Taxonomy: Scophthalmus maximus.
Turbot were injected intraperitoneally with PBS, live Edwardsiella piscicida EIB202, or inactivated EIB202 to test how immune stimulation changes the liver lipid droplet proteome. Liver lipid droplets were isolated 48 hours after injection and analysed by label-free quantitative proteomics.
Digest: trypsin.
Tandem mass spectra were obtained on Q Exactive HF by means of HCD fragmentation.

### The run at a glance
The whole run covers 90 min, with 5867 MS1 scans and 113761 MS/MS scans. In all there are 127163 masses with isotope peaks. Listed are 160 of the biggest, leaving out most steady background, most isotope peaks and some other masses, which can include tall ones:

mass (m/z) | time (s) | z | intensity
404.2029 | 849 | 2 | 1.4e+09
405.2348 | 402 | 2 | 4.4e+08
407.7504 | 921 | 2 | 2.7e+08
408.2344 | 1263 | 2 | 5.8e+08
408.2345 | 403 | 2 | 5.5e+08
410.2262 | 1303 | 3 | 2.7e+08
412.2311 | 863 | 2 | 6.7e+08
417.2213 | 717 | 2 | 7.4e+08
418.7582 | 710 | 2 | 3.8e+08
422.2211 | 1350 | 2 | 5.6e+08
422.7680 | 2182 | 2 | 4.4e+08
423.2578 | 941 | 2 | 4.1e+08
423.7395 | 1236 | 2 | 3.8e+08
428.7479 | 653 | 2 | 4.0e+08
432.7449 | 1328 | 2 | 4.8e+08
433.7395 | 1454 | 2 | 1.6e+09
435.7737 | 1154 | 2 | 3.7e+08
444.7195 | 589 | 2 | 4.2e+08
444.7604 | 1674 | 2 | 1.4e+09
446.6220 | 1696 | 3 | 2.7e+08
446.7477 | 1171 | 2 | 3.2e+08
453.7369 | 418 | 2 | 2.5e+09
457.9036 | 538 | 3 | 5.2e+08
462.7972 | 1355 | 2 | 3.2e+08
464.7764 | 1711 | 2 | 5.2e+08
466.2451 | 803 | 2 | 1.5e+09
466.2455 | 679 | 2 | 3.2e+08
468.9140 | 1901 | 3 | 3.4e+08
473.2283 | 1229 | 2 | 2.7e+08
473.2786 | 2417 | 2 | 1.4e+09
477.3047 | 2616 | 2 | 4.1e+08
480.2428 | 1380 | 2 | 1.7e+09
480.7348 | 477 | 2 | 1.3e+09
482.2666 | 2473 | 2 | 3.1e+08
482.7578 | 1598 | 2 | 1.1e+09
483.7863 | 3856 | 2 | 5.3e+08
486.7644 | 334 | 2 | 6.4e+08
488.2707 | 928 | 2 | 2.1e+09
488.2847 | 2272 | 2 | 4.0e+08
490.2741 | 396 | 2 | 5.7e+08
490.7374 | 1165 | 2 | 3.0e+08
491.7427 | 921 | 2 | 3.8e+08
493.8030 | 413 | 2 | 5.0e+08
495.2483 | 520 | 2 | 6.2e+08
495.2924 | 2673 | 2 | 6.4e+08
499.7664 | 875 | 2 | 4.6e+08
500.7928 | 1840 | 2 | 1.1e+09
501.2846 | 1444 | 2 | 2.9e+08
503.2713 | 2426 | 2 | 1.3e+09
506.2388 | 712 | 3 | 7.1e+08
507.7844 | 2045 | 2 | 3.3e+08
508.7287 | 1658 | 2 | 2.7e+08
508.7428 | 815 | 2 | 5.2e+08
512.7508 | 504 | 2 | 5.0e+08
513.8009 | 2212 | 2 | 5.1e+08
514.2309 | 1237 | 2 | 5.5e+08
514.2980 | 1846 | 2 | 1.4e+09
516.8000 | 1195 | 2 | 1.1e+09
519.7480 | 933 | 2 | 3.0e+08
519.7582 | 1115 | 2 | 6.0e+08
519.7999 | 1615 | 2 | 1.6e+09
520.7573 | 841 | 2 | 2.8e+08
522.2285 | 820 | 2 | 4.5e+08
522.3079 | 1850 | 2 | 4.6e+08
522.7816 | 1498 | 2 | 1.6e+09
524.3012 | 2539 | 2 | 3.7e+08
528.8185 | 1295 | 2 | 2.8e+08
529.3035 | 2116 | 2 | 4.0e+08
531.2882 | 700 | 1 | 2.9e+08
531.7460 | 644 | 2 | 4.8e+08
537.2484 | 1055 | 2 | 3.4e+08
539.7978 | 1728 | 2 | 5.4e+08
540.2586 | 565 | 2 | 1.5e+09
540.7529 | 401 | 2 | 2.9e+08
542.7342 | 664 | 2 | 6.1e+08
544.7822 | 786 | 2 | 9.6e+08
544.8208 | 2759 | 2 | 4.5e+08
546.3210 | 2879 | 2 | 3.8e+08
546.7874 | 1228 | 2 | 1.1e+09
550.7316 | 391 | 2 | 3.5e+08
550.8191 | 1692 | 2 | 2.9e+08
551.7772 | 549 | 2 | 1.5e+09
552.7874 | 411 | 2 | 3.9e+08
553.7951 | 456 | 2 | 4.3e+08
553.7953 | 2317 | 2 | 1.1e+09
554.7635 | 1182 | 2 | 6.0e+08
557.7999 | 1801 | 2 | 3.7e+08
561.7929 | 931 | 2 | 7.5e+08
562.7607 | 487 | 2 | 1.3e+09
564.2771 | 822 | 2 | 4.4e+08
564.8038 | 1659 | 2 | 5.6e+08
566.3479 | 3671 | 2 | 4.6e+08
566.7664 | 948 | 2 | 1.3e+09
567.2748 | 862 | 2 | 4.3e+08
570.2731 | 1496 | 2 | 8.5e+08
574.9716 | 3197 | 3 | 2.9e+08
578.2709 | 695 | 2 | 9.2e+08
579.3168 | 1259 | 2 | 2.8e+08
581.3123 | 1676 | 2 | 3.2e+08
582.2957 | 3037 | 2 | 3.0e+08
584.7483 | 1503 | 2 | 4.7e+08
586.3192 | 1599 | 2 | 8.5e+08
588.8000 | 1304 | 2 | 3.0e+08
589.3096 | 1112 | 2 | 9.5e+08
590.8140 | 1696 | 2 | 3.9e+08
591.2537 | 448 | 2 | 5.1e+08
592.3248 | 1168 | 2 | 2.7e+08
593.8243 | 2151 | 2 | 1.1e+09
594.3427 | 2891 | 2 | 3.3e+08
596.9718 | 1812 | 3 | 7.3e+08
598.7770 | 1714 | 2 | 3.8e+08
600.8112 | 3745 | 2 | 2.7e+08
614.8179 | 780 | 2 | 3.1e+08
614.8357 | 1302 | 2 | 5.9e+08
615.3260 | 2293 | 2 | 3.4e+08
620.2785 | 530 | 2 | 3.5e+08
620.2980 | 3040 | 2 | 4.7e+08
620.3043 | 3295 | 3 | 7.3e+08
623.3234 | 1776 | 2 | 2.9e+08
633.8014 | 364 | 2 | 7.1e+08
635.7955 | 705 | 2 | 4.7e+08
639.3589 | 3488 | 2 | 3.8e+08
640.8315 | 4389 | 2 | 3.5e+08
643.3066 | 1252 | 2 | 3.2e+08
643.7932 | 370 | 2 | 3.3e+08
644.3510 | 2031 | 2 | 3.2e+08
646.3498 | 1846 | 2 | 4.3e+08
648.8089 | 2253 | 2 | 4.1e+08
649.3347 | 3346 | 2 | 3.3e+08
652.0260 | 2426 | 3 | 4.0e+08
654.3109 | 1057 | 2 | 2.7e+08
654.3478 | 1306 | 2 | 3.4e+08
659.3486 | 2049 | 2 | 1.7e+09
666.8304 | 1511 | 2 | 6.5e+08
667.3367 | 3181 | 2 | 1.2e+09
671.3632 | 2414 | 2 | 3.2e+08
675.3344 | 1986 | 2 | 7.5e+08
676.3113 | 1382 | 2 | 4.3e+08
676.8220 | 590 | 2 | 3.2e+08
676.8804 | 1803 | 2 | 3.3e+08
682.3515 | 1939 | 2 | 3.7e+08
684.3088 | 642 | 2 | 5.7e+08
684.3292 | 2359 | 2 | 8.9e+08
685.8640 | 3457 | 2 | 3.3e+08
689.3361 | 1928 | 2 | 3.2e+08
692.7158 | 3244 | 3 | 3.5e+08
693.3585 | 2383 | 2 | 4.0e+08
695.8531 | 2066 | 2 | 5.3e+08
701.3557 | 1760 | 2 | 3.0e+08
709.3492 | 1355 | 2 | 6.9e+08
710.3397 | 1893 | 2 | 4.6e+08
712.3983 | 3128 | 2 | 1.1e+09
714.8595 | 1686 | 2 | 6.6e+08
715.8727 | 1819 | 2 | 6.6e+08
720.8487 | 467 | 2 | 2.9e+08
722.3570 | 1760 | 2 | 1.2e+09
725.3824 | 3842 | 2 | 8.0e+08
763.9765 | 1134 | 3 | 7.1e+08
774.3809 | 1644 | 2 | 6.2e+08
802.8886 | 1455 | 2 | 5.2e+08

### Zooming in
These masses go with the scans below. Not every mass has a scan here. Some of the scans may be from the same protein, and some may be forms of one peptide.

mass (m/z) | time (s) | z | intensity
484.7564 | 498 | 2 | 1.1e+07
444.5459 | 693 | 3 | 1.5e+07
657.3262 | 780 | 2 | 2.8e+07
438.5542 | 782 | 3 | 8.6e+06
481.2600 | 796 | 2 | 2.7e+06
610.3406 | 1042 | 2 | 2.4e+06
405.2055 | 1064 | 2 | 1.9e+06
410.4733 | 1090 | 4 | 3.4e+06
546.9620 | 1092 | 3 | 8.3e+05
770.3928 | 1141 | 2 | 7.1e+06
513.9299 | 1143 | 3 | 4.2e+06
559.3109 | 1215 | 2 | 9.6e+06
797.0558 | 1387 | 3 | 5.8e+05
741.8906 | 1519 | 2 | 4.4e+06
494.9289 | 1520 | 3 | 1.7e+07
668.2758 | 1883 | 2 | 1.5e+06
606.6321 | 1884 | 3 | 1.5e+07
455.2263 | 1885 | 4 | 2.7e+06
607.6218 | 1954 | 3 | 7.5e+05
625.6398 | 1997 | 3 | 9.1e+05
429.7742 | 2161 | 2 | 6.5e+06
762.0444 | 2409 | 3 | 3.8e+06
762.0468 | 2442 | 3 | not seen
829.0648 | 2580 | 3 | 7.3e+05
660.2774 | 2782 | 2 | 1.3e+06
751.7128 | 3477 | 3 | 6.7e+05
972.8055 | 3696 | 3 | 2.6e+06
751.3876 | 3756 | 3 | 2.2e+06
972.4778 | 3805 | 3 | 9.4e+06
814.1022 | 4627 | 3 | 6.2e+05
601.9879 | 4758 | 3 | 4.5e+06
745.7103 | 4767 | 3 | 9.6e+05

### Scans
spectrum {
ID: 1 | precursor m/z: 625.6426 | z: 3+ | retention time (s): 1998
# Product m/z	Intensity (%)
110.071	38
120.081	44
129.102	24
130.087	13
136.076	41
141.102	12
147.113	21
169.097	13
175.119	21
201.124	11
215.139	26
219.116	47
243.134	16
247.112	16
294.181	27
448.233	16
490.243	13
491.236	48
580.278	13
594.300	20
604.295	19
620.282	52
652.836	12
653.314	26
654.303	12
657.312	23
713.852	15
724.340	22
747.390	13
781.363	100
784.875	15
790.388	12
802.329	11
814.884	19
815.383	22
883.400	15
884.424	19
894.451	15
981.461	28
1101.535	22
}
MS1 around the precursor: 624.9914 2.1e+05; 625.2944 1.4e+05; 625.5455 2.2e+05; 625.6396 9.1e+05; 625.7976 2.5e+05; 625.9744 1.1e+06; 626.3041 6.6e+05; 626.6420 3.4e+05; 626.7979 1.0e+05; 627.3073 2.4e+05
Candidate: KH(+57.02)EAIETDIGAYWER (0.40); else KHEAIE(+57.02)TDIGAYWER (0.05); else KHE(+57.02)AIETDIGAYWER (0.05); else KHEAIETD(+57.02)IGAYWER (0.05)
Localization is not certain.
Peak annotations, assuming the first: 175.119 (y1), 490.243 (y3), 653.314 (y4), 724.340 (y5), 781.363 (y6), 894.451 (y7), 620.282 (y10^2), 981.461 (b8), 491.236 (b8^2), 747.390 (b6-H2O), 215.139 (int(IE-CO)), 243.134 (int(IE)), 110.071 (immonium H), 136.076 (immonium Y)

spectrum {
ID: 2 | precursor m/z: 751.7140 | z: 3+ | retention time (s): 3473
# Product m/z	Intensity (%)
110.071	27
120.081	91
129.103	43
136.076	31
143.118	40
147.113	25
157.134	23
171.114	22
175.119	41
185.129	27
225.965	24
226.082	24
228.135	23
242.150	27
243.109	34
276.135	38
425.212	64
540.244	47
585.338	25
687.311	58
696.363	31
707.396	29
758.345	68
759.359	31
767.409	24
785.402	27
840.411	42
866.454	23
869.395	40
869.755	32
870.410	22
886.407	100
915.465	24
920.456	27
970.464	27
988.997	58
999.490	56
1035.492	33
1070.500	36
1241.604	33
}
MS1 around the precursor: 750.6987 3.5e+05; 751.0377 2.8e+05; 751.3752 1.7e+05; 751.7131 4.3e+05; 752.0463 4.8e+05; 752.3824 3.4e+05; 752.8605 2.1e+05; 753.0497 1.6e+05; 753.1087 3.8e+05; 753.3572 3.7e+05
Candidate: QLANSLSAVQNQLQAFN(+0.98)SYR (0.99)
Peak annotations: 175.119 (y1), 425.212 (y3), 540.244 (y4), 687.311 (y5), 758.345 (y6), 886.407 (y7), 999.490 (y8), 1241.604 (y10), 242.150 (b2), 696.363 (b7-H2O), 767.409 (b8-H2O), 143.118 (int(AV-CO)), 157.134 (int(LA-CO)), 171.114 (int(AV)), 185.129 (int(LA)), 228.135 (int(VQ)), 243.109 (int(QN)), 120.081 (immonium F), 136.076 (immonium Y)

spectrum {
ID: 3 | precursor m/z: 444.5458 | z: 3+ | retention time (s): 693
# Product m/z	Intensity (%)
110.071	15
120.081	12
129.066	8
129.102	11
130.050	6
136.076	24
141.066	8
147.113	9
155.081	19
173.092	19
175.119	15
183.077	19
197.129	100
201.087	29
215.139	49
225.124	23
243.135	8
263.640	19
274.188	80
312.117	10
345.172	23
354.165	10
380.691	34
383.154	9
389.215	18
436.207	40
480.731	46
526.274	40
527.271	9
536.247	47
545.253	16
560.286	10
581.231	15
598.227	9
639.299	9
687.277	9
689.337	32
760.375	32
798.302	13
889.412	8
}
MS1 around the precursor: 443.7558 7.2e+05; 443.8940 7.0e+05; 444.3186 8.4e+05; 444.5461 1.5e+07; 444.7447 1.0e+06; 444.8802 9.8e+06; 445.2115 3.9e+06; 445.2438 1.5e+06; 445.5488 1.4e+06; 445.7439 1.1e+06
Candidate: ELEAEAYHDVR (0.99)
Peak annotations: 175.119 (y1), 274.188 (y2), 389.215 (y3), 526.274 (y4), 263.640 (y4^2), 689.337 (y5), 345.172 (y5^2), 760.375 (y6), 380.691 (y6^2), 889.412 (y7), 480.731 (y8^2), 545.253 (y9^2), 243.135 (b2), 436.207 (y7-H2O^2), 536.247 (y9-H2O^2), 225.124 (b2-H2O), 354.165 (b3-H2O), 215.139 (a2), 173.092 (int(EA-CO)), 183.077 (int(EA-H2O)), 201.087 (int(EA)), 110.071 (immonium H), 136.076 (immonium Y)

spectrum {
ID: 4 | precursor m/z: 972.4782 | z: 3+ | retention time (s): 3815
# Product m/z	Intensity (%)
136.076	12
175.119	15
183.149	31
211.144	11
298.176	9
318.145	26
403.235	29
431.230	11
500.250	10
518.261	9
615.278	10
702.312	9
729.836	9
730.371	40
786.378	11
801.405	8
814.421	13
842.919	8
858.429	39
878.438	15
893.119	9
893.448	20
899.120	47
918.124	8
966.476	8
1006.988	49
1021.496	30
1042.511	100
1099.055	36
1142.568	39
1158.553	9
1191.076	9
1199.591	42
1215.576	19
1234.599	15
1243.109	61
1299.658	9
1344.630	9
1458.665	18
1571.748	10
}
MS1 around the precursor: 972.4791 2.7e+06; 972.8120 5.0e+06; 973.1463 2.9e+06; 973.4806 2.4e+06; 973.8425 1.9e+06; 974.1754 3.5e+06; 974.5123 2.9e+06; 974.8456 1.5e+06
Candidate: YGPLSNSIAAGEALLNEGHYGAPEVTER (0.99)
Peak annotations: 175.119 (y1), 730.371 (y6), 801.405 (y7), 858.429 (y8), 1021.496 (y9), 1158.553 (y10), 1215.576 (y11), 1344.630 (y12), 1458.665 (y13), 729.836 (y13^2), 1571.748 (y14), 786.378 (y14^2), 842.919 (y15^2), 878.438 (y16^2), 1006.988 (y19^2), 1042.511 (y20^2), 1099.055 (y21^2), 1142.568 (y22^2), 1199.591 (y23^2), 1243.109 (y24^2), 1299.658 (y25^2), 899.120 (y26^3), 918.124 (y27^3), 318.145 (b3), 431.230 (b4), 518.261 (b5), 1191.076 (y23-NH3^2), 1234.599 (y24-NH3^2), 500.250 (b5-H2O), 615.278 (b6-NH3), 702.312 (b7-NH3), 814.421 (b8-H2O), 403.235 (a4), 966.476 (prec-H2O^3), 183.149 (int(PL-CO)), 211.144 (int(PL)), 298.176 (int(PLS)), 136.076 (immonium Y)

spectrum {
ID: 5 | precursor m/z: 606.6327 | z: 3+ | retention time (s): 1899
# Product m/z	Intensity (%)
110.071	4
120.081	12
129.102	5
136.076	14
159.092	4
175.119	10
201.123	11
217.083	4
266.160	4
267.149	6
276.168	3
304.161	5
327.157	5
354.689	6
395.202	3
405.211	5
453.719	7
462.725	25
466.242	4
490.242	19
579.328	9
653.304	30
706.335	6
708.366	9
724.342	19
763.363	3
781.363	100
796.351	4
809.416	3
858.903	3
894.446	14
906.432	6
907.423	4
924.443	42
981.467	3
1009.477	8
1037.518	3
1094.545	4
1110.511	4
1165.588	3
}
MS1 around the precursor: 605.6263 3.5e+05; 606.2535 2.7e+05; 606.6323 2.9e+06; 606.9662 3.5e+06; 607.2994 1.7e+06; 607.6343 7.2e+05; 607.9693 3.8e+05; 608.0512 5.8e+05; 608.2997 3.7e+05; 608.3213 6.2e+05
Candidate: KHEAIETDIGAYWER (0.99)
Peak annotations: 175.119 (y1), 304.161 (y2), 490.242 (y3), 653.304 (y4), 327.157 (y4^2), 724.342 (y5), 781.363 (y6), 894.446 (y7), 1009.477 (y8), 1110.511 (y9), 266.160 (b2), 395.202 (b3), 466.242 (b4), 579.328 (b5), 708.366 (b6), 354.689 (b6^2), 809.416 (b7), 405.211 (b7^2), 924.443 (b8), 462.725 (b8^2), 1037.518 (b9), 1094.545 (b10), 1165.588 (b11), 706.335 (y5-H2O), 763.363 (y6-H2O), 906.432 (b8-H2O), 907.423 (b8-NH3), 453.719 (b8-H2O^2), 217.083 (int(TD)), 110.071 (immonium H), 136.076 (immonium Y), 159.092 (immonium W)

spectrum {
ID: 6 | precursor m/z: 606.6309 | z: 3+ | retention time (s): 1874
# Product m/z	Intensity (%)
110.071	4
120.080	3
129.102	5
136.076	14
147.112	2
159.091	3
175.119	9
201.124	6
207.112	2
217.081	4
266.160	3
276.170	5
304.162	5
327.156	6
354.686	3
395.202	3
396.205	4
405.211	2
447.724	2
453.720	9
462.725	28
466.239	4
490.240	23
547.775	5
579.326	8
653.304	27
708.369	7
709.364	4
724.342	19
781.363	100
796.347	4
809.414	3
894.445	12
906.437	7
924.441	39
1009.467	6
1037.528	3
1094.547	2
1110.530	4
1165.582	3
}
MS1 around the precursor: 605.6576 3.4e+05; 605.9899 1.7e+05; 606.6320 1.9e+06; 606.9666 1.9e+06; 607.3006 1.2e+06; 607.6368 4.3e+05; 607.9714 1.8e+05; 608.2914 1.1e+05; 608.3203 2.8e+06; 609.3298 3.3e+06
Same precursor as scan 5 and at about the same time. Shared peaks include that scan's y3, y4, y4^2, y5, y6, y7, y8 and y9.
Candidate: KHEAIETDIGAYWER (0.99)
Peak annotations: 175.119 (y1), 304.162 (y2), 490.240 (y3), 653.304 (y4), 327.156 (y4^2), 724.342 (y5), 781.363 (y6), 894.445 (y7), 447.724 (y7^2), 1009.467 (y8), 1110.530 (y9), 266.160 (b2), 395.202 (b3), 466.239 (b4), 579.326 (b5), 708.369 (b6), 354.686 (b6^2), 809.414 (b7), 405.211 (b7^2), 924.441 (b8), 462.725 (b8^2), 1037.528 (b9), 1094.547 (b10), 547.775 (b10^2), 1165.582 (b11), 396.205 (b7-H2O^2), 906.437 (b8-H2O), 453.720 (b8-H2O^2), 217.081 (int(TD)), 110.071 (immonium H), 136.076 (immonium Y), 159.091 (immonium W)

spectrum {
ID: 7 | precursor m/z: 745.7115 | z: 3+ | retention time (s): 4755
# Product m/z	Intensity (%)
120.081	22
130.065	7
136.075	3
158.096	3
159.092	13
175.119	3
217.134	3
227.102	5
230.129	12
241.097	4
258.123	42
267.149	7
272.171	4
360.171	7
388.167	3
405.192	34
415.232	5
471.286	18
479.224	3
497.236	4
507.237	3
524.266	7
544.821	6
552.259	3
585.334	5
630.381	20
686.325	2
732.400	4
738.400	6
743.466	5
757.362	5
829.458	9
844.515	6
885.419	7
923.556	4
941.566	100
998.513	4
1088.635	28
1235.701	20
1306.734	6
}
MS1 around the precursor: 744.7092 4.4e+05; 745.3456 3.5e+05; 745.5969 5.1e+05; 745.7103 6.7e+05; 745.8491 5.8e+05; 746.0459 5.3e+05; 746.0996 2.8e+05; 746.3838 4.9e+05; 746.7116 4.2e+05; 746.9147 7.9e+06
Candidate: (-17.03)-QLANSLSAVQNQLQAFNSYR (0.90)
Peak annotations: 175.119 (y1), 686.325 (y5), 757.362 (y6), 885.419 (y7), 998.513 (y8), 497.236 (b5), 479.224 (b5-H2O), 120.081 (immonium F), 136.075 (immonium Y)

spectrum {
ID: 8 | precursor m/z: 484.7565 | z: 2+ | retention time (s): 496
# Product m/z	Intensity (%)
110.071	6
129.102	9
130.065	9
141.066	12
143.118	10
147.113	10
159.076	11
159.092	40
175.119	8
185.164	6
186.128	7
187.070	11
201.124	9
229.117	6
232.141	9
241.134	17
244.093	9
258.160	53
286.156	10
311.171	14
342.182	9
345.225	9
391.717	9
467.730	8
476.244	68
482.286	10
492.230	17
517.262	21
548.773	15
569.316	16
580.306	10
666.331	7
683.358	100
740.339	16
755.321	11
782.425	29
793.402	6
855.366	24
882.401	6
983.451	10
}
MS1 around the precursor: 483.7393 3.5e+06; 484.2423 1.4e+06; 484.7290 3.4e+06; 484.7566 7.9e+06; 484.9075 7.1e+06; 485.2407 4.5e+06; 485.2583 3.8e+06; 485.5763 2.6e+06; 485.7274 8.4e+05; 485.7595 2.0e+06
Candidate: WVNSHLGR (0.99)
Peak annotations: 175.119 (y1), 232.141 (y2), 345.225 (y3), 482.286 (y4), 569.316 (y5), 683.358 (y6), 342.182 (y6^2), 782.425 (y7), 391.717 (y7^2), 286.156 (b2), 666.331 (y6-NH3), 258.160 (a2), 476.244 (prec-NH3^2), 110.071 (immonium H), 159.092 (immonium W)

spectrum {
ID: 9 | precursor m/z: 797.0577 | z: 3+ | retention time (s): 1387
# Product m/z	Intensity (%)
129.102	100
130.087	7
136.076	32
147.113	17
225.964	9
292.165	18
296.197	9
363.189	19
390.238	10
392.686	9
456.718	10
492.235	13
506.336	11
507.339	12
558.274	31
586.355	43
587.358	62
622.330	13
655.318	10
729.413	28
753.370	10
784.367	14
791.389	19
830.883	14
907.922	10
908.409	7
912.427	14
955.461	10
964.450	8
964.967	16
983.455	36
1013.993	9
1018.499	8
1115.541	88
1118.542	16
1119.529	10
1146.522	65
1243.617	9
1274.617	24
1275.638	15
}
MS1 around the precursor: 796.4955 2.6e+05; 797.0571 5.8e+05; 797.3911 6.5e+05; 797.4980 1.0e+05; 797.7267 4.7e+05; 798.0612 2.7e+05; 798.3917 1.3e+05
Candidate: RFTSYEQAYKPC(+57.02)EPGLVSEK (0.99)
Peak annotations: 147.113 (y1), 363.189 (y3), 729.413 (y7), 1018.499 (y9), 1115.541 (y10), 558.274 (y10^2), 1243.617 (y11), 622.330 (y11^2), 655.318 (b5), 784.367 (b6), 392.686 (b6^2), 912.427 (b7), 456.718 (b7^2), 983.455 (b8), 492.235 (b8^2), 1146.522 (b9), 1274.617 (b10), 830.883 (b13^2), 907.922 (b15^2), 964.450 (b16^2), 1013.993 (b17^2), 129.102 (y1-H2O), 130.087 (y1-NH3), 955.461 (b16-H2O^2), 791.389 (prec-NH3^3), 292.165 (int(YK)), 136.076 (immonium Y)

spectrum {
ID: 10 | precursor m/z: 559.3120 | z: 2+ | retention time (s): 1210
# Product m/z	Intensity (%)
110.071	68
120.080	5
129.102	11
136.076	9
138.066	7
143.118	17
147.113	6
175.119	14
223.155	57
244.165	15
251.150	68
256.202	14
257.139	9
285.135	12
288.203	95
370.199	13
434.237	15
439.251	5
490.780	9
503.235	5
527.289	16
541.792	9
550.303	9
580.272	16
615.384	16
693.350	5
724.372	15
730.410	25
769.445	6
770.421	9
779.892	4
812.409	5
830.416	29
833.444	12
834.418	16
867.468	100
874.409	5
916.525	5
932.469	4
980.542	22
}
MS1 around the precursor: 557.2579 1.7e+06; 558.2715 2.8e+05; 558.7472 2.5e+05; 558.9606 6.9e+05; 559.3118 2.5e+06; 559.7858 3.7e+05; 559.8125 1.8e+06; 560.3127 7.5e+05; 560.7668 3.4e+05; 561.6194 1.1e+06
Candidate: HLHDVLDLR (0.99)
Peak annotations: 175.119 (y1), 288.203 (y2), 615.384 (y5), 730.410 (y6), 867.468 (y7), 434.237 (y7^2), 490.780 (y8^2), 251.150 (b2), 503.235 (b4), 830.416 (b7), 370.199 (b3-H2O), 812.409 (b7-H2O), 223.155 (a2), 550.303 (prec-H2O^2), 110.071 (immonium H)

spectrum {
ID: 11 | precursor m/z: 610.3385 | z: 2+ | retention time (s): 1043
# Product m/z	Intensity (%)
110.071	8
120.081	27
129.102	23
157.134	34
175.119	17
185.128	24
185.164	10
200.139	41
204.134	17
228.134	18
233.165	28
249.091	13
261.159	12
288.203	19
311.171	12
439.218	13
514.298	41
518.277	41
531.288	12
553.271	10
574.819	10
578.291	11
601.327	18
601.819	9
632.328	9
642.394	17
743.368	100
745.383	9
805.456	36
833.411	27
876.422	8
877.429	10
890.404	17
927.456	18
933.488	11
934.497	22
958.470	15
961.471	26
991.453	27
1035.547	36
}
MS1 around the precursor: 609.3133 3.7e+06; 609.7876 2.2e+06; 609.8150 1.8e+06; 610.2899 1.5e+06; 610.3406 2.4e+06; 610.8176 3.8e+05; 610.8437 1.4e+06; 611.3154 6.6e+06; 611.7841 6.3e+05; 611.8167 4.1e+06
Candidate: ALTEYKPELR (0.99)
Peak annotations: 175.119 (y1), 288.203 (y2), 514.298 (y4), 642.394 (y5), 805.456 (y6), 934.497 (y7), 1035.547 (y8), 518.277 (y8^2), 574.819 (y9^2), 185.128 (b2), 157.134 (a2), 601.327 (prec-H2O^2), 601.819 (prec-NH3^2)
Likely co-fragmented peptide: NLTM(+15.99)PDLENR [z=2] - 228.134 (b2), 531.288 (y4), 743.368 (y6), 890.404 (y7), 991.453 (y8)

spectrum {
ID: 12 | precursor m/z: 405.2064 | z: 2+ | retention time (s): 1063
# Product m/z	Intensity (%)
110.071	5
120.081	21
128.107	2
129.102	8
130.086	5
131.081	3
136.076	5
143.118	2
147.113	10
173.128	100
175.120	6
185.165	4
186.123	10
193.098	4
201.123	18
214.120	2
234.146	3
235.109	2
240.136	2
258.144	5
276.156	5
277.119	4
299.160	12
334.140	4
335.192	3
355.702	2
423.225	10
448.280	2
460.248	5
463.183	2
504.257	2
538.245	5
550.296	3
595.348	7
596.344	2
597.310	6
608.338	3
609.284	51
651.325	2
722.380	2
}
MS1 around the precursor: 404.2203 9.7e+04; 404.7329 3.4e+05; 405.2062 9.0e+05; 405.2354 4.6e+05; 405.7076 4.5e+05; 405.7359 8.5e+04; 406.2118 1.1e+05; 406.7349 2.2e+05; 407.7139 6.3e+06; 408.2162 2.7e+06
Candidate: SLADFEK (0.95)
Peak annotations: 147.113 (y1), 276.156 (y2), 423.225 (y3), 538.245 (y4), 609.284 (y5), 722.380 (y6), 201.123 (b2), 129.102 (y1-H2O), 130.086 (y1-NH3), 258.144 (y2-H2O), 173.128 (a2), 277.119 (int(FE)), 334.140 (int(ADF)), 463.183 (int(ADFE)), 120.081 (immonium F)

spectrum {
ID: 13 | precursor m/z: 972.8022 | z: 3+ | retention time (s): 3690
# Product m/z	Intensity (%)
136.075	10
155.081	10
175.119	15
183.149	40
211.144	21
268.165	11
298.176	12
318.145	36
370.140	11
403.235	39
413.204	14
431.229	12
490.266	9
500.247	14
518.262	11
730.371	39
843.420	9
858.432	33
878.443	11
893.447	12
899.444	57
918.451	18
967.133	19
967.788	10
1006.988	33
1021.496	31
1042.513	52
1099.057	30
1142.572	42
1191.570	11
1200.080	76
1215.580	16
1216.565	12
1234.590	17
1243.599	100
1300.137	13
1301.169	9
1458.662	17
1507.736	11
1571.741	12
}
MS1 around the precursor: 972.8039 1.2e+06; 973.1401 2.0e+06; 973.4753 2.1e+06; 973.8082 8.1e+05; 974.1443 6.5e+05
Against scan 4, this peptide measures about 0.97 Da heavier. Recurring here: scan 4's y11, y13, y14, y16^2, y19^2, y20^2, y21^2 and y22^2. Moved by the same mass, divided by the ion's charge: that scan's y23^2 to 1200.080, y24^2 to 1243.599, y25^2 to 1300.137, y26^3 to 899.444, y27^3 to 918.451.
Candidate: YGPLSN(+0.98)SIAAGEALLNEGHYGAPEVTER (0.98)
Peak annotations: 175.119 (y1), 730.371 (y6), 858.432 (y8), 1021.496 (y9), 1215.580 (y11), 1458.662 (y13), 1571.741 (y14), 878.443 (y16^2), 1006.988 (y19^2), 1042.513 (y20^2), 1099.057 (y21^2), 1142.572 (y22^2), 1200.080 (y23^2), 1243.599 (y24^2), 1300.137 (y25^2), 899.444 (y26^3), 918.451 (y27^3), 318.145 (b3), 431.229 (b4), 518.262 (b5), 1191.570 (y23-NH3^2), 1234.590 (y24-H2O^2), 500.247 (b5-H2O), 403.235 (a4), 490.266 (a5), 967.133 (prec-NH3^3), 155.081 (int(GP)), 183.149 (int(PL-CO)), 211.144 (int(PL)), 268.165 (int(GPL)), 298.176 (int(PLS)), 413.204 (int(PLSN(+0.98))), 136.075 (immonium Y)

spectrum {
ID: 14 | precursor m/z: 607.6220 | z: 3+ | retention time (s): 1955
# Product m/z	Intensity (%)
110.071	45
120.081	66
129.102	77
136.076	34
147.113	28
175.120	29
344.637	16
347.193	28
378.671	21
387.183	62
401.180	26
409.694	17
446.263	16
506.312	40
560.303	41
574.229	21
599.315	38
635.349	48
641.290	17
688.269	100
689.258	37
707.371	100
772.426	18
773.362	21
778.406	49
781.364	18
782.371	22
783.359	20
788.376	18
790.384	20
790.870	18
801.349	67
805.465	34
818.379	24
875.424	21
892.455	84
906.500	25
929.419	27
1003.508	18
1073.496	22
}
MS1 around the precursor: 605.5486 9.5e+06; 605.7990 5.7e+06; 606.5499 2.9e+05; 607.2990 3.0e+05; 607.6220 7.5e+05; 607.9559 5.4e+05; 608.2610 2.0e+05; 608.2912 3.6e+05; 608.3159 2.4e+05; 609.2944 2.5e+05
Candidate: SN(+0.98)AHYNLQNAFNVAEK (0.90); else SNAHYN(+0.98)LQNAFNVAEK (0.05)
Localization is not certain.
Peak annotations, assuming the first: 147.113 (y1), 347.193 (y3), 446.263 (y4), 560.303 (y5), 707.371 (y6), 778.406 (y7), 892.455 (y8), 574.229 (b5), 688.269 (b6), 344.637 (b6^2), 801.349 (b7), 401.180 (b7^2), 929.419 (b8), 773.362 (b14^2), 129.102 (y1-H2O), 875.424 (y8-NH3), 110.071 (immonium H), 120.081 (immonium F), 136.076 (immonium Y)

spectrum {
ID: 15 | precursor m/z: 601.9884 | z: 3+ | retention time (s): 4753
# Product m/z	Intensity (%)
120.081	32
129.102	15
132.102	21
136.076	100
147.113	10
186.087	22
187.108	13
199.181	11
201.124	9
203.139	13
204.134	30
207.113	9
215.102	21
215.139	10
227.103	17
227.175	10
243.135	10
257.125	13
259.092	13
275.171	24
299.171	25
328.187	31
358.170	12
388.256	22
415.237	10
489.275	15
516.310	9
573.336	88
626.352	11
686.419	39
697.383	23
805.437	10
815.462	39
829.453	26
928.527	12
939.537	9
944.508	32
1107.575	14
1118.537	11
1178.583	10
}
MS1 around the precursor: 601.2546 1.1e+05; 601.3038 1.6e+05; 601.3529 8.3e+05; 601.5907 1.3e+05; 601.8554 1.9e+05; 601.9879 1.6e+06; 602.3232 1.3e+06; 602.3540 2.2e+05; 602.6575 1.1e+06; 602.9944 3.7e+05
Candidate: VDLLGQAYEELGQLAGK (0.99)
Peak annotations: 147.113 (y1), 204.134 (y2), 275.171 (y3), 388.256 (y4), 516.310 (y5), 573.336 (y6), 686.419 (y7), 815.462 (y8), 944.508 (y9), 1107.575 (y10), 215.102 (b2), 328.187 (b3), 626.352 (b6), 697.383 (b7), 1118.537 (b10), 129.102 (y1-H2O), 187.108 (a2), 186.087 (int(GQ)), 199.181 (int(LL-CO)), 215.139 (int(EL-CO)), 227.175 (int(LL)), 243.135 (int(EL)), 257.125 (int(GQA)), 259.092 (int(EE)), 299.171 (int(LGQ)), 136.076 (immonium Y)

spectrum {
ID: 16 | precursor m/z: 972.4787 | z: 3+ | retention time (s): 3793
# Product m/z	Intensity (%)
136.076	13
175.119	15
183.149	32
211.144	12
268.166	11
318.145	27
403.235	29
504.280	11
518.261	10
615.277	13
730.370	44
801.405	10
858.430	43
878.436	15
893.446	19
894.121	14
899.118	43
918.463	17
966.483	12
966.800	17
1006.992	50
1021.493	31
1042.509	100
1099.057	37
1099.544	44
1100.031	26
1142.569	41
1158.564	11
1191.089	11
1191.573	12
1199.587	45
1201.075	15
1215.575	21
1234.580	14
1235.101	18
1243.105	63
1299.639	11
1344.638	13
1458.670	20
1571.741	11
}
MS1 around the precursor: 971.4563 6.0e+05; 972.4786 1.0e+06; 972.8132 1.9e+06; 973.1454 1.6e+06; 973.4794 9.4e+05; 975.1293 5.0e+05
Same precursor as scan 4 and at about the same time. Recurring here: that scan's y19^2, y20^2, y21^2, y22^2, y23^2, y24^2, y25^2 and y26^3.
Candidate: YGPLSNSIAAGEALLNEGHYGAPEVTER (0.99)
Peak annotations: 175.119 (y1), 504.280 (y4), 730.370 (y6), 801.405 (y7), 858.430 (y8), 1021.493 (y9), 1158.564 (y10), 1215.575 (y11), 1344.638 (y12), 1458.670 (y13), 1571.741 (y14), 878.436 (y16^2), 1006.992 (y19^2), 1042.509 (y20^2), 1099.057 (y21^2), 1142.569 (y22^2), 1199.587 (y23^2), 1243.105 (y24^2), 1299.639 (y25^2), 899.118 (y26^3), 318.145 (b3), 518.261 (b5), 1191.089 (y23-NH3^2), 1234.580 (y24-NH3^2), 615.277 (b6-NH3), 966.483 (prec-H2O^3), 966.800 (prec-NH3^3), 183.149 (int(PL-CO)), 211.144 (int(PL)), 268.166 (int(GPL)), 136.076 (immonium Y)

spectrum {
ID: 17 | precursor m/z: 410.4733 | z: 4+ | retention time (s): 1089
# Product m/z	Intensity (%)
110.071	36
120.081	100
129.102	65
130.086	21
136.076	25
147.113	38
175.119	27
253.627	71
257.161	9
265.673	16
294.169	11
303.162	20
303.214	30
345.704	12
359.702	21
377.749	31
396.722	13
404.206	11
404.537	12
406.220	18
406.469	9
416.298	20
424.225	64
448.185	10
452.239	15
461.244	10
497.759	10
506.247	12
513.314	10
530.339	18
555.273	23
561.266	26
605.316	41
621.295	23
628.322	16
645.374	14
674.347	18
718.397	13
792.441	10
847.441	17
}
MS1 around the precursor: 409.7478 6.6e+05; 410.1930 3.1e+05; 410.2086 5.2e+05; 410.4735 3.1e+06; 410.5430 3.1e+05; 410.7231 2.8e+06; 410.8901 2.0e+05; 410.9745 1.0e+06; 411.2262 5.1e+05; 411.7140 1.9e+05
Candidate: HRPDVIEFDNLKR (0.99)
Peak annotations: 175.119 (y1), 303.214 (y2), 416.298 (y3), 530.339 (y4), 265.673 (y4^2), 645.374 (y5), 792.441 (y6), 396.722 (y6^2), 461.244 (y7^2), 294.169 (b2), 506.247 (b4), 253.627 (b4^2), 605.316 (b5), 303.162 (b5^2), 718.397 (b6), 359.702 (b6^2), 847.441 (b7), 424.225 (b7^2), 497.759 (b8^2), 555.273 (b9^2), 513.314 (y4-NH3), 257.161 (y4-NH3^2), 452.239 (y7-H2O^2), 406.220 (prec-NH3^4), 110.071 (immonium H), 120.081 (immonium F), 406.469 (prec-NH3^4 M+1)

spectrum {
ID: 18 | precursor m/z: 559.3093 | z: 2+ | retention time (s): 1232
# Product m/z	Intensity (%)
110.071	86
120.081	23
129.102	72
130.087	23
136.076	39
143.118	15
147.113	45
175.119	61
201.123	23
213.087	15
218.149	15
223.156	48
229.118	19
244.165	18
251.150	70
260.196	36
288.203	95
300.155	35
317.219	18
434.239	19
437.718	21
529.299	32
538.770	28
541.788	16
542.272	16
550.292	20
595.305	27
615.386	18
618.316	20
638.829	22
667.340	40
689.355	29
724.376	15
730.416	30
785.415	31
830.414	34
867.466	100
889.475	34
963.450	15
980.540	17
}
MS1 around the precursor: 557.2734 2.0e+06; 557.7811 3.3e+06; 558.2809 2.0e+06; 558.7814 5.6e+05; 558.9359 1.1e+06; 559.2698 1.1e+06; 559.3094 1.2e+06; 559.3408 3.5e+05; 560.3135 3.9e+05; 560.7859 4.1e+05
Same precursor as scan 10 and at about the same time. The peaks in common include scan 10's b2, b7, y1, y2, y5, y6, y7 and y7^2.
Candidate: HLHDVLDLR (0.99)
Peak annotations: 175.119 (y1), 288.203 (y2), 615.386 (y5), 730.416 (y6), 867.466 (y7), 434.239 (y7^2), 251.150 (b2), 830.414 (b7), 223.156 (a2), 201.123 (int(LD-CO)), 229.118 (int(LD)), 110.071 (immonium H)

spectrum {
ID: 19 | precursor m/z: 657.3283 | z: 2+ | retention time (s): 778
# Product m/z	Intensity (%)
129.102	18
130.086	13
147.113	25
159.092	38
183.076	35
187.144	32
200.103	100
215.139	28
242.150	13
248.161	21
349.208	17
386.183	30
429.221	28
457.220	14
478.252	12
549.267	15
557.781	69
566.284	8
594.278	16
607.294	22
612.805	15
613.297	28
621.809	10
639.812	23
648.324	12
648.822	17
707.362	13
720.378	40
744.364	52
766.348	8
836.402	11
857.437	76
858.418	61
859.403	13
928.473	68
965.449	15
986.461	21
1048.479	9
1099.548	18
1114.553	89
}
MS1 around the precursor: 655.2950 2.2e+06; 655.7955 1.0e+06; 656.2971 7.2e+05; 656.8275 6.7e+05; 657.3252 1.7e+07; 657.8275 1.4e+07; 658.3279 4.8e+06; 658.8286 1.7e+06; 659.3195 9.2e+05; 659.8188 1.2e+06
Candidate: AQWAHLEETTK (0.99)
Peak annotations: 147.113 (y1), 248.161 (y2), 349.208 (y3), 478.252 (y4), 607.294 (y5), 720.378 (y6), 857.437 (y7), 429.221 (y7^2), 928.473 (y8), 1114.553 (y9), 557.781 (y9^2), 621.809 (y10^2), 200.103 (b2), 386.183 (b3), 457.220 (b4), 594.278 (b5), 707.362 (b6), 836.402 (b7), 965.449 (b8), 129.102 (y1-H2O), 130.086 (y1-NH3), 549.267 (y9-NH3^2), 612.805 (y10-H2O^2), 613.297 (y10-NH3^2), 183.076 (b2-NH3), 1048.479 (b9-H2O), 566.284 (a5), 648.324 (prec-H2O^2), 159.092 (immonium W), 648.822 (prec-H2O^2 M+1)

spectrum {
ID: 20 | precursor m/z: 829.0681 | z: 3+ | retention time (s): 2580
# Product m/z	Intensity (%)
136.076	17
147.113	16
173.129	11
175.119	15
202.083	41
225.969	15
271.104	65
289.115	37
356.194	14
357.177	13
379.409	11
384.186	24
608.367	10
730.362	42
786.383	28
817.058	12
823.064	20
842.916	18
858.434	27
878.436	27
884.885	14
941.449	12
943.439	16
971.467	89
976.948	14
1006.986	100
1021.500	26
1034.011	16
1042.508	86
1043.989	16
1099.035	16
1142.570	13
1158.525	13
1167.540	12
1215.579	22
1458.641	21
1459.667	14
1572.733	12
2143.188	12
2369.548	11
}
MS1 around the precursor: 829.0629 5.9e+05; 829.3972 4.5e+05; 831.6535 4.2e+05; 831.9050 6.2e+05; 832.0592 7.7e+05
Relative to scan 4, this peptide measures about 430.23 Da lighter. The peaks in common include scan 4's y11, y13, y14^2, y16^2, y19^2, y20^2, y21^2 and y22^2.
Candidate: SNSIAAGEALLNEGHYGAPEVTER (0.99)
Peak annotations: 175.119 (y1), 730.362 (y6), 858.434 (y8), 1021.500 (y9), 1215.579 (y11), 1458.641 (y13), 786.383 (y14^2), 878.436 (y16^2), 971.467 (y18^2), 1006.986 (y19^2), 1042.508 (y20^2), 1099.035 (y21^2), 1142.570 (y22^2), 202.083 (b2), 289.115 (b3), 842.916 (b17^2), 357.177 (y6-NH3^2), 1034.011 (y20-NH3^2), 271.104 (b3-H2O), 384.186 (b4-H2O), 823.064 (prec-H2O^3), 136.076 (immonium Y)

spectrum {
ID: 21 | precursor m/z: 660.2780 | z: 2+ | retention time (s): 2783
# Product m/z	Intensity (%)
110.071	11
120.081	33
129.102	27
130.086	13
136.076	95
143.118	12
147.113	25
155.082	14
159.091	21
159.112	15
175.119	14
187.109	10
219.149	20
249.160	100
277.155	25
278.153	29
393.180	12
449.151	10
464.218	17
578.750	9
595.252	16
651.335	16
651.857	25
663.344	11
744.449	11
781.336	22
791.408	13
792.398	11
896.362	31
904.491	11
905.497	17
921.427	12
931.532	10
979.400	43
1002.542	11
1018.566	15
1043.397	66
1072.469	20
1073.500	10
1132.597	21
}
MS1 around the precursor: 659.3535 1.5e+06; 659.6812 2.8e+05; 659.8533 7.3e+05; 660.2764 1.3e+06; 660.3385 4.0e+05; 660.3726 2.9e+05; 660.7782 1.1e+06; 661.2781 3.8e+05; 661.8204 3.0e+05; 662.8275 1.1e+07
Candidate: YIM(+15.99)DWMADMK (0.99)
Peak annotations: 147.113 (y1), 278.153 (y2), 393.180 (y3), 464.218 (y4), 595.252 (y5), 781.336 (y6), 896.362 (y7), 1043.397 (y8), 578.750 (y9^2), 277.155 (b2), 129.102 (y1-H2O), 130.086 (y1-NH3), 979.400 (y8-CH4SO), 249.160 (a2), 449.151 (int(M(+15.99)DW)), 136.076 (immonium Y), 159.091 (immonium W)

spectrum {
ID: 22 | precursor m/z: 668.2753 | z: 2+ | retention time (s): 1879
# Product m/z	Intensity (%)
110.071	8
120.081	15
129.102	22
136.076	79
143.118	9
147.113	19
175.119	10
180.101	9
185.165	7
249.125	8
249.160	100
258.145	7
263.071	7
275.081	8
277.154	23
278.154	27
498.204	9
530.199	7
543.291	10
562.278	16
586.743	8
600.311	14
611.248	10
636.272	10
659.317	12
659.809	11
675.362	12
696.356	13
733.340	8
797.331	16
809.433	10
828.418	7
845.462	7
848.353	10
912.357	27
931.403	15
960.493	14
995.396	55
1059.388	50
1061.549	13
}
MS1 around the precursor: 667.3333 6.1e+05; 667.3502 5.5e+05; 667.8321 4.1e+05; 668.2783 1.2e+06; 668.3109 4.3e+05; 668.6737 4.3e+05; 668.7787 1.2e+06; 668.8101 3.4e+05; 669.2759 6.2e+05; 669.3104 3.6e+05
Relative to scan 21, the neutral mass is about 15.99 Da heavier. The peaks in common include that scan's b2, y1 and y2. Shifted by that mass, divided by the ion's charge: scan 21's y5 to 611.248, y6 to 797.331, y7 to 912.357, y8 to 1059.388, y9^2 to 586.743.
Candidate: YIM(+15.99)DWM(+15.99)ADMK (0.98)
Peak annotations: 147.113 (y1), 278.154 (y2), 611.248 (y5), 797.331 (y6), 912.357 (y7), 1059.388 (y8), 530.199 (y8^2), 586.743 (y9^2), 277.154 (b2), 129.102 (y1-H2O), 995.396 (y8-CH4SO), 498.204 (y8-CH4SO^2), 249.160 (a2), 636.272 (prec-CH4SO^2), 263.071 (int(M(+15.99)D)), 136.076 (immonium Y)

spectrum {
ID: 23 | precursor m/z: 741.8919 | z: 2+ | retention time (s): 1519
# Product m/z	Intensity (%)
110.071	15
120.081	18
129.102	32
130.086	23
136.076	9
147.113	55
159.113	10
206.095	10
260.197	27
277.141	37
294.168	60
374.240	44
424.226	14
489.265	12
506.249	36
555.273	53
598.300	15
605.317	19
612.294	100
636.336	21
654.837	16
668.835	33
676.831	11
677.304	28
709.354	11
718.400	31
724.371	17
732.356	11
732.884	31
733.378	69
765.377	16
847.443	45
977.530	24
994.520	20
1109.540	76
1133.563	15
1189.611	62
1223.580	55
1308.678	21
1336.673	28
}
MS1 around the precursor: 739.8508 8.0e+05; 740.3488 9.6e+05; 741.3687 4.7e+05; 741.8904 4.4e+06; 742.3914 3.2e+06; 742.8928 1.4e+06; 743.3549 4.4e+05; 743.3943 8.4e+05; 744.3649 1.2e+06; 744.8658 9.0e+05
Against scan 17, this peptide measures about 156.09 Da lighter. Recurring here: that scan's b2, b4, b5, b6, b7, b7^2 and b9^2. Moved by the same mass: that scan's y3 to 260.197 (y2 here), y4 to 374.240 (y3 here), y6 to 636.336 (y5 here).
Candidate: HRPDVIEFDNLK (0.99)
Peak annotations: 147.113 (y1), 260.197 (y2), 374.240 (y3), 489.265 (y4), 636.336 (y5), 765.377 (y6), 977.530 (y8), 1189.611 (y10), 294.168 (b2), 506.249 (b4), 605.317 (b5), 718.400 (b6), 847.443 (b7), 424.226 (b7^2), 994.520 (b8), 1109.540 (b9), 555.273 (b9^2), 1223.580 (b10), 612.294 (b10^2), 1336.673 (b11), 668.835 (b11^2), 129.102 (y1-H2O), 130.086 (y1-NH3), 277.141 (b2-NH3), 1308.678 (a11), 732.884 (prec-H2O^2), 733.378 (prec-NH3^2), 110.071 (immonium H), 120.081 (immonium F)

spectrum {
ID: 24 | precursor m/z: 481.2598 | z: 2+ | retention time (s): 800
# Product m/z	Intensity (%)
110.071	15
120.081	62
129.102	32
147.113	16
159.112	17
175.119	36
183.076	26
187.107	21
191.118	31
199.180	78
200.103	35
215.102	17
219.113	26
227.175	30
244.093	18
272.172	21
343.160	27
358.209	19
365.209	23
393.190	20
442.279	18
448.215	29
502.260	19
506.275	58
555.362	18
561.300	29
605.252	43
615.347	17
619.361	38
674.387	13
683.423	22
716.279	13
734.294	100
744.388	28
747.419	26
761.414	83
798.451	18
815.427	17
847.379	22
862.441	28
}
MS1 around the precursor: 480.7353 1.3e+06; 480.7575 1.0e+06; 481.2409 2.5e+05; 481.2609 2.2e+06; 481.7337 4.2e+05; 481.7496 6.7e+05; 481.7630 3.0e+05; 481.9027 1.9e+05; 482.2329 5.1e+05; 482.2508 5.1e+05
Candidate: AQSLLGTDR isolated at M+1 (0.95)
Peak annotations: 175.119 (y1), 448.215 (y4), 561.300 (y5), 674.387 (y6), 761.414 (y7), 200.103 (b2), 744.388 (y7-NH3), 183.076 (b2-NH3)
Likely co-fragmented peptide: VDQIIM(+15.99)AR [z=2] - 215.102 (b2), 343.160 (b3), 393.190 (y3), 506.275 (y4), 619.361 (y5), 747.419 (y6), 862.441 (y7)

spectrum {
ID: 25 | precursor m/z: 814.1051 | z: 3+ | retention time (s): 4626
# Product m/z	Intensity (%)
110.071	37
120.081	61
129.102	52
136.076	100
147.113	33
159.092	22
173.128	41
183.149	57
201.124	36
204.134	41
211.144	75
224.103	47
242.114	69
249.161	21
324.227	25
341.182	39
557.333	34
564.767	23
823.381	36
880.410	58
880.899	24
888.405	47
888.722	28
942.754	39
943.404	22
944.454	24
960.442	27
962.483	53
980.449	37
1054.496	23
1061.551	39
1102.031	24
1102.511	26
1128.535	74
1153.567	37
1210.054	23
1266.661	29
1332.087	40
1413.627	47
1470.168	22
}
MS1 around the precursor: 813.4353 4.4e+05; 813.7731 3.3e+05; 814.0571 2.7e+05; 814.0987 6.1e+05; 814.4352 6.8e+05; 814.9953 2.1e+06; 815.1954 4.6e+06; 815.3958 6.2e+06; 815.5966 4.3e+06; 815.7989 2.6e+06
Candidate: FHGILDQGEGVLIVFEEPVVDK (0.90)
Peak annotations: 147.113 (y1), 557.333 (y5), 962.483 (y8), 1061.551 (y9), 1054.496 (b10), 1153.567 (b11), 1266.661 (b12), 129.102 (y1-H2O), 980.449 (b9-NH3), 110.071 (immonium H), 120.081 (immonium F)

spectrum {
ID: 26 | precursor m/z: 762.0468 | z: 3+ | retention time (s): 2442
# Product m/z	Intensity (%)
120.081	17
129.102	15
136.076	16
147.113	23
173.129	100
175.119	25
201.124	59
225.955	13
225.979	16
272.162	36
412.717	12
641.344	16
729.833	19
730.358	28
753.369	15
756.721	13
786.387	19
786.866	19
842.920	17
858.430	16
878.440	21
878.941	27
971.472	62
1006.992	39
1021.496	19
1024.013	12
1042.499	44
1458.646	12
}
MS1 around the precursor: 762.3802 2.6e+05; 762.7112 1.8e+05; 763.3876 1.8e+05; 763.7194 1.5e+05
Against scan 20, the neutral mass is about 201.06 Da lighter. Recurring here: that scan's y8, y9, y13, y14^2, y16^2, y18^2, y19^2 and y20^2.
Candidate: SIAAGEALLNEGHYGAPEVTER (0.90)
Peak annotations: 175.119 (y1), 858.430 (y8), 1021.496 (y9), 1458.646 (y13), 729.833 (y13^2), 786.387 (y14^2), 842.920 (y15^2), 878.440 (y16^2), 971.472 (y18^2), 1006.992 (y19^2), 1042.499 (y20^2), 201.124 (b2), 272.162 (b3), 173.129 (a2), 136.076 (immonium Y), 878.941 (y16^2 M+1)

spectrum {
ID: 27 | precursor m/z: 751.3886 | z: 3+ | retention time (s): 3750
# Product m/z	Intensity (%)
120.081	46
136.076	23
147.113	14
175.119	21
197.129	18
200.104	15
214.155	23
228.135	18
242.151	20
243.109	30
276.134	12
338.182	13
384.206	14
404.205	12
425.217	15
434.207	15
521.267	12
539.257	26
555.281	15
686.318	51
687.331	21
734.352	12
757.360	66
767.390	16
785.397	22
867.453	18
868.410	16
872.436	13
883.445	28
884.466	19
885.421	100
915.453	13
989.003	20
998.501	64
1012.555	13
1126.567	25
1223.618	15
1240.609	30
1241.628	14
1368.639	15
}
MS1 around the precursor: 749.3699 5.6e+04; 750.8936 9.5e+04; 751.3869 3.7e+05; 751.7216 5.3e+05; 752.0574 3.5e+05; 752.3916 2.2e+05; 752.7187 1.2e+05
Compared with scan 2, this peptide measures about 0.98 Da lighter. The peaks in common include scan 2's b2, y1 and y3. Shifted by that mass: that scan's y4 to 539.257, y5 to 686.318, y6 to 757.360, y7 to 885.421, y8 to 998.501.
Candidate: QLANSLSAVQNQLQAFNSYR (0.99)
Peak annotations: 175.119 (y1), 338.182 (y2), 425.217 (y3), 539.257 (y4), 686.318 (y5), 757.360 (y6), 885.421 (y7), 998.501 (y8), 1240.609 (y10), 1368.639 (y11), 242.151 (b2), 884.466 (b9), 1012.555 (b10), 1126.567 (b11), 868.410 (y7-NH3), 434.207 (y7-H2O^2), 555.281 (y9-NH3^2), 767.390 (b8-H2O), 867.453 (b9-NH3), 214.155 (a2), 200.104 (int(QA)), 228.135 (int(VQ)), 243.109 (int(QN)), 120.081 (immonium F), 136.076 (immonium Y)

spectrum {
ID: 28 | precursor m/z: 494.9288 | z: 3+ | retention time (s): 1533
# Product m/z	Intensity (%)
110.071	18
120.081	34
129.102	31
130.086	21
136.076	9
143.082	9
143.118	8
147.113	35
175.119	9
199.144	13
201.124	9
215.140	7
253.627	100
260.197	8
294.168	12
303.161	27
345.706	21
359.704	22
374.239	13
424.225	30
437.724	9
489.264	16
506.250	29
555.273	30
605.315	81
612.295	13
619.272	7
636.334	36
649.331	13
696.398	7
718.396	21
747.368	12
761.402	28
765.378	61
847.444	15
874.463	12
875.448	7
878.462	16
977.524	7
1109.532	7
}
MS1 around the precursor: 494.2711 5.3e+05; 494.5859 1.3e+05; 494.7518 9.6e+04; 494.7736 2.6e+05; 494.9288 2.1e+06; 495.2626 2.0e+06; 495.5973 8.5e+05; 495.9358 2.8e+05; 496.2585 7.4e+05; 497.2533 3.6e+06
Same neutral mass as scan 23, at another charge and at about the same time. Shared peaks include scan 23's b10^2, y1, y2, y3, y4, y5, y6 and y8.
Candidate: HRPDVIEFDNLK (0.99)
Peak annotations: 147.113 (y1), 260.197 (y2), 374.239 (y3), 489.264 (y4), 636.334 (y5), 765.378 (y6), 878.462 (y7), 977.524 (y8), 294.168 (b2), 506.250 (b4), 253.627 (b4^2), 605.315 (b5), 303.161 (b5^2), 718.396 (b6), 359.704 (b6^2), 847.444 (b7), 424.225 (b7^2), 1109.532 (b9), 555.273 (b9^2), 612.295 (b10^2), 129.102 (y1-H2O), 130.086 (y1-NH3), 747.368 (y6-H2O), 110.071 (immonium H), 120.081 (immonium F)

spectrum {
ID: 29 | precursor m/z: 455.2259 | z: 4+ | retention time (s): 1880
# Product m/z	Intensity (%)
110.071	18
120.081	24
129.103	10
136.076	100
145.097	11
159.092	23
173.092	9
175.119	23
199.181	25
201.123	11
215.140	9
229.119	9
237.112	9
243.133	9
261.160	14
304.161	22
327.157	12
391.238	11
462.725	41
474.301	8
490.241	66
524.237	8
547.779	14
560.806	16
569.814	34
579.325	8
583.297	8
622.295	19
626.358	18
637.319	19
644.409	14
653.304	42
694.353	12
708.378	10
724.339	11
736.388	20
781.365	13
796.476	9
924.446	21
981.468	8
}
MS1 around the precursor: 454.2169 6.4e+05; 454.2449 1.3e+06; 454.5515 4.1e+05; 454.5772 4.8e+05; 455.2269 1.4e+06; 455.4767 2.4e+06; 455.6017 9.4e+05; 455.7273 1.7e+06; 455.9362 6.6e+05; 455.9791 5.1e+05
The same neutral mass as scan 5, in a different charge state and at about the same time. Recurring here: that scan's b8^2, y1, y2, y3, y4, y4^2, y5 and y6.
Candidate: KHEAIETDIGAYWER (0.99)
Peak annotations: 175.119 (y1), 304.161 (y2), 490.241 (y3), 653.304 (y4), 327.157 (y4^2), 724.339 (y5), 781.365 (y6), 579.325 (b5), 924.446 (b8), 462.725 (b8^2), 547.779 (b10^2), 583.297 (b11^2), 237.112 (y3-NH3^2), 201.123 (int(DI-CO)), 215.140 (int(IE-CO)), 229.119 (int(DI)), 243.133 (int(IE)), 110.071 (immonium H), 136.076 (immonium Y), 159.092 (immonium W)

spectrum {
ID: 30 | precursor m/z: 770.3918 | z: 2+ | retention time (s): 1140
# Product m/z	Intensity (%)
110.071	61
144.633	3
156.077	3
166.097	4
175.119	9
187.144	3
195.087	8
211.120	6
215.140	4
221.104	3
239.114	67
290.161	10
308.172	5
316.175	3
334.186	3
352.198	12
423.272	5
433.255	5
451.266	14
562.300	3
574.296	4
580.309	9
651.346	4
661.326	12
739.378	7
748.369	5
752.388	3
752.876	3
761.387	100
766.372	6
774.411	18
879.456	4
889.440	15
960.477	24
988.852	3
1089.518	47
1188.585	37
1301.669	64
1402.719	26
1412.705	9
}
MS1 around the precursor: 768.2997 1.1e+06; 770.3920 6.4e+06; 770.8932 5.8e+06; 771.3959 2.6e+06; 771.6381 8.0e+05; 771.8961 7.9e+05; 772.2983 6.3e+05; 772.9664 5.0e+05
Candidate: HTLVEADISAQAER (0.99)
Peak annotations: 175.119 (y1), 574.296 (y5), 661.326 (y6), 774.411 (y7), 889.440 (y8), 960.477 (y9), 1089.518 (y10), 1188.585 (y11), 1301.669 (y12), 1402.719 (y13), 239.114 (b2), 352.198 (b3), 451.266 (b4), 580.309 (b5), 651.346 (b6), 766.372 (b7), 879.456 (b8), 221.104 (b2-H2O), 334.186 (b3-H2O), 433.255 (b4-H2O), 562.300 (b5-H2O), 748.369 (b7-H2O), 211.120 (a2), 423.272 (a4), 761.387 (prec-H2O^2), 187.144 (int(TL-CO)), 215.140 (int(TL)), 110.071 (immonium H)

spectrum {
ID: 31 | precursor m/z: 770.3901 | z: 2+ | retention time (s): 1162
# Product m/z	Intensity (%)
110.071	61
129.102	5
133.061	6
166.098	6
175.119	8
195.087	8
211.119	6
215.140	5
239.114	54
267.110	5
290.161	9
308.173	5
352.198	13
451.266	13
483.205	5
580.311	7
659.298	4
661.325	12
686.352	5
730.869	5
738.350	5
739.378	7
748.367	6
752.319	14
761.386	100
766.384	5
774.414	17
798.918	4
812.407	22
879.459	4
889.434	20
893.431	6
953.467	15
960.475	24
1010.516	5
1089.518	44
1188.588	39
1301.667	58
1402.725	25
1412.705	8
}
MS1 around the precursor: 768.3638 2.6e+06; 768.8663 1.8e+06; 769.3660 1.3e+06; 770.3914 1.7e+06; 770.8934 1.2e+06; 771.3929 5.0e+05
Same precursor as scan 30 and at about the same time. Shared peaks include scan 30's y6, y7, y8, y9, y10, y11, y12 and y13.
Candidate: HTLVEADISAQAER (0.99)
Peak annotations: 175.119 (y1), 661.325 (y6), 774.414 (y7), 889.434 (y8), 960.475 (y9), 1089.518 (y10), 1188.588 (y11), 1301.667 (y12), 1402.725 (y13), 239.114 (b2), 352.198 (b3), 451.266 (b4), 580.311 (b5), 766.384 (b7), 879.459 (b8), 748.367 (b7-H2O), 211.119 (a2), 761.386 (prec-H2O^2), 215.140 (int(TL)), 110.071 (immonium H)

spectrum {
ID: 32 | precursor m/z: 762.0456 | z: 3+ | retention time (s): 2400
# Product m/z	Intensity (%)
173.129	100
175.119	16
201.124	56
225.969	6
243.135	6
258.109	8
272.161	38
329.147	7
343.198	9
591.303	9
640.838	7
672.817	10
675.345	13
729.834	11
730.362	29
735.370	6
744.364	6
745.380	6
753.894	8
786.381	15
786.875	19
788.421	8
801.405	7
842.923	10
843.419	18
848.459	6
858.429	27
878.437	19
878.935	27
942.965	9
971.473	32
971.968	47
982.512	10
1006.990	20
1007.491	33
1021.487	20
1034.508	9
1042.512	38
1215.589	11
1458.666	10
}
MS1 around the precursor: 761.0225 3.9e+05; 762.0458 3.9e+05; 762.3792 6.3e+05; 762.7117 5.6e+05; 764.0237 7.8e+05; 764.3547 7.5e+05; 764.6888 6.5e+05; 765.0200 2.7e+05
Same precursor as scan 26. Shared peaks include that scan's y13, y13^2, y14^2, y15^2, y16^2, y18^2, y19^2 and y20^2.
Candidate: SIAAGEALLNEGHYGAPEVTER (0.99)
Peak annotations: 175.119 (y1), 730.362 (y6), 801.405 (y7), 858.429 (y8), 1021.487 (y9), 1215.589 (y11), 672.817 (y12^2), 1458.666 (y13), 729.834 (y13^2), 786.381 (y14^2), 842.923 (y15^2), 878.437 (y16^2), 942.965 (y17^2), 971.473 (y18^2), 1006.990 (y19^2), 1042.512 (y20^2), 201.124 (b2), 272.161 (b3), 343.198 (b4), 173.129 (a2), 258.109 (int(AGE)), 329.147 (int(AAGE)), 843.419 (y15^2 M+1), 878.935 (y16^2 M+1), 971.968 (y18^2 M+1), 1007.491 (y19^2 M+1)

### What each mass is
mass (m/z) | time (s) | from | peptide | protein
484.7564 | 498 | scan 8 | WVNSHLGR | Spectrin beta chain (A0A6A4T577)
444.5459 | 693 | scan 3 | ELEAEAYHDVR | Spectrin beta chain (A0A6A4T577)
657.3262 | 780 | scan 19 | AQWAHLEETTK | Spectrin beta chain (A0A6A4T577)
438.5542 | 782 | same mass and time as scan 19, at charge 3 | AQWAHLEETTK | Spectrin beta chain (A0A6A4T577)
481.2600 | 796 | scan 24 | AQSLLGTDR isolated at M+1 | PCI domain-containing protein (A0A6A4SPP3)
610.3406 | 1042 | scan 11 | ALTEYKPELR | PCI domain-containing protein (A0A6A4SPP3)
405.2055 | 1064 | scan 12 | SLADFEK | PCI domain-containing protein (A0A6A4SPP3)
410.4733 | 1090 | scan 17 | HRPDVIEFDNLKR | Spectrin beta chain (A0A6A4T577)
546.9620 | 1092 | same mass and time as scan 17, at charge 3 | HRPDVIEFDNLKR | Spectrin beta chain (A0A6A4T577)
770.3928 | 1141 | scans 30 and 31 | HTLVEADISAQAER | Spectrin beta chain (A0A6A4T577)
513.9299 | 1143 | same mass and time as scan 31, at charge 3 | HTLVEADISAQAER | Spectrin beta chain (A0A6A4T577)
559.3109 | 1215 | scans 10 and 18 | HLHDVLDLR | Spectrin beta chain (A0A6A4T577)
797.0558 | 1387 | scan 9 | RFTSYEQAYKPC(+57.02)EPGLVSEK | Spectrin beta chain (A0A6A4T577)
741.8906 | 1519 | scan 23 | HRPDVIEFDNLK | Spectrin beta chain (A0A6A4T577)
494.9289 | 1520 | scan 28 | HRPDVIEFDNLK | Spectrin beta chain (A0A6A4T577)
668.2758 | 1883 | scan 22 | YIM(+15.99)DWM(+15.99)ADMK | Spectrin beta chain (A0A6A4T577)
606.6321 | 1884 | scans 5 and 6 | KHEAIETDIGAYWER | Spectrin beta chain (A0A6A4T577)
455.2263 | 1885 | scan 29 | KHEAIETDIGAYWER | Spectrin beta chain (A0A6A4T577)
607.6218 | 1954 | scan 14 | SN(+0.98)AHYNLQNAFNVAEK (site uncertain) | Spectrin beta chain (A0A6A4T577)
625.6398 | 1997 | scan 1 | KH(+57.02)EAIETDIGAYWER (only a guess) | Spectrin beta chain (A0A6A4T577), if the peptide is right
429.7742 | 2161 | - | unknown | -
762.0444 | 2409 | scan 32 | SIAAGEALLNEGHYGAPEVTER | Spectrin beta chain (A0A6A4T577)
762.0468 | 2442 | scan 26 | SIAAGEALLNEGHYGAPEVTER | Spectrin beta chain (A0A6A4T577)
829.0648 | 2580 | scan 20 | SNSIAAGEALLNEGHYGAPEVTER | Spectrin beta chain (A0A6A4T577)
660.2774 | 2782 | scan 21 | YIM(+15.99)DWMADMK | Spectrin beta chain (A0A6A4T577)
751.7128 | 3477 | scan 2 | QLANSLSAVQNQLQAFN(+0.98)SYR | Spectrin beta chain (A0A6A4T577)
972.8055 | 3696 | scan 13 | YGPLSN(+0.98)SIAAGEALLNEGHYGAPEVTER | Spectrin beta chain (A0A6A4T577)
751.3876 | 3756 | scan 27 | QLANSLSAVQNQLQAFNSYR | Spectrin beta chain (A0A6A4T577)
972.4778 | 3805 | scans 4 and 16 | YGPLSNSIAAGEALLNEGHYGAPEVTER | Spectrin beta chain (A0A6A4T577)
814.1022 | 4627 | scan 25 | FHGILDQGEGVLIVFEEPVVDK | PCI domain-containing protein (A0A6A4SPP3)
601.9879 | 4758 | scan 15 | VDLLGQAYEELGQLAGK | Spectrin beta chain (A0A6A4T577)
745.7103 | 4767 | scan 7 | (-17.03)-QLANSLSAVQNQLQAFNSYR | Spectrin beta chain (A0A6A4T577)

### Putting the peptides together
- Scans 2, 3, 4, 5, 6, 7, 8, 9, 10, 13, 14, 15, 16, 17, 18, 19, 20, 21, 22, 23, 26, 27, 28, 29, 30, 31 and 32: 16 peptides of Spectrin beta chain (F2P81_008765, A0A6A4T577). These scans cover residues 124-131, 276-304, 390-409, 524-538, 548-558, 600-609, 620-628, 631-644, 654-690, 752-779 and 785-795 of its 2411 residues. Scan 1 may belong here too.
- Scans 11, 12, 24 and 25: 4 peptides of PCI domain-containing protein (F2P81_014562, A0A6A4SPP3). These scans cover residues 314-322, 600-616 and 676-697 of its 724 residues.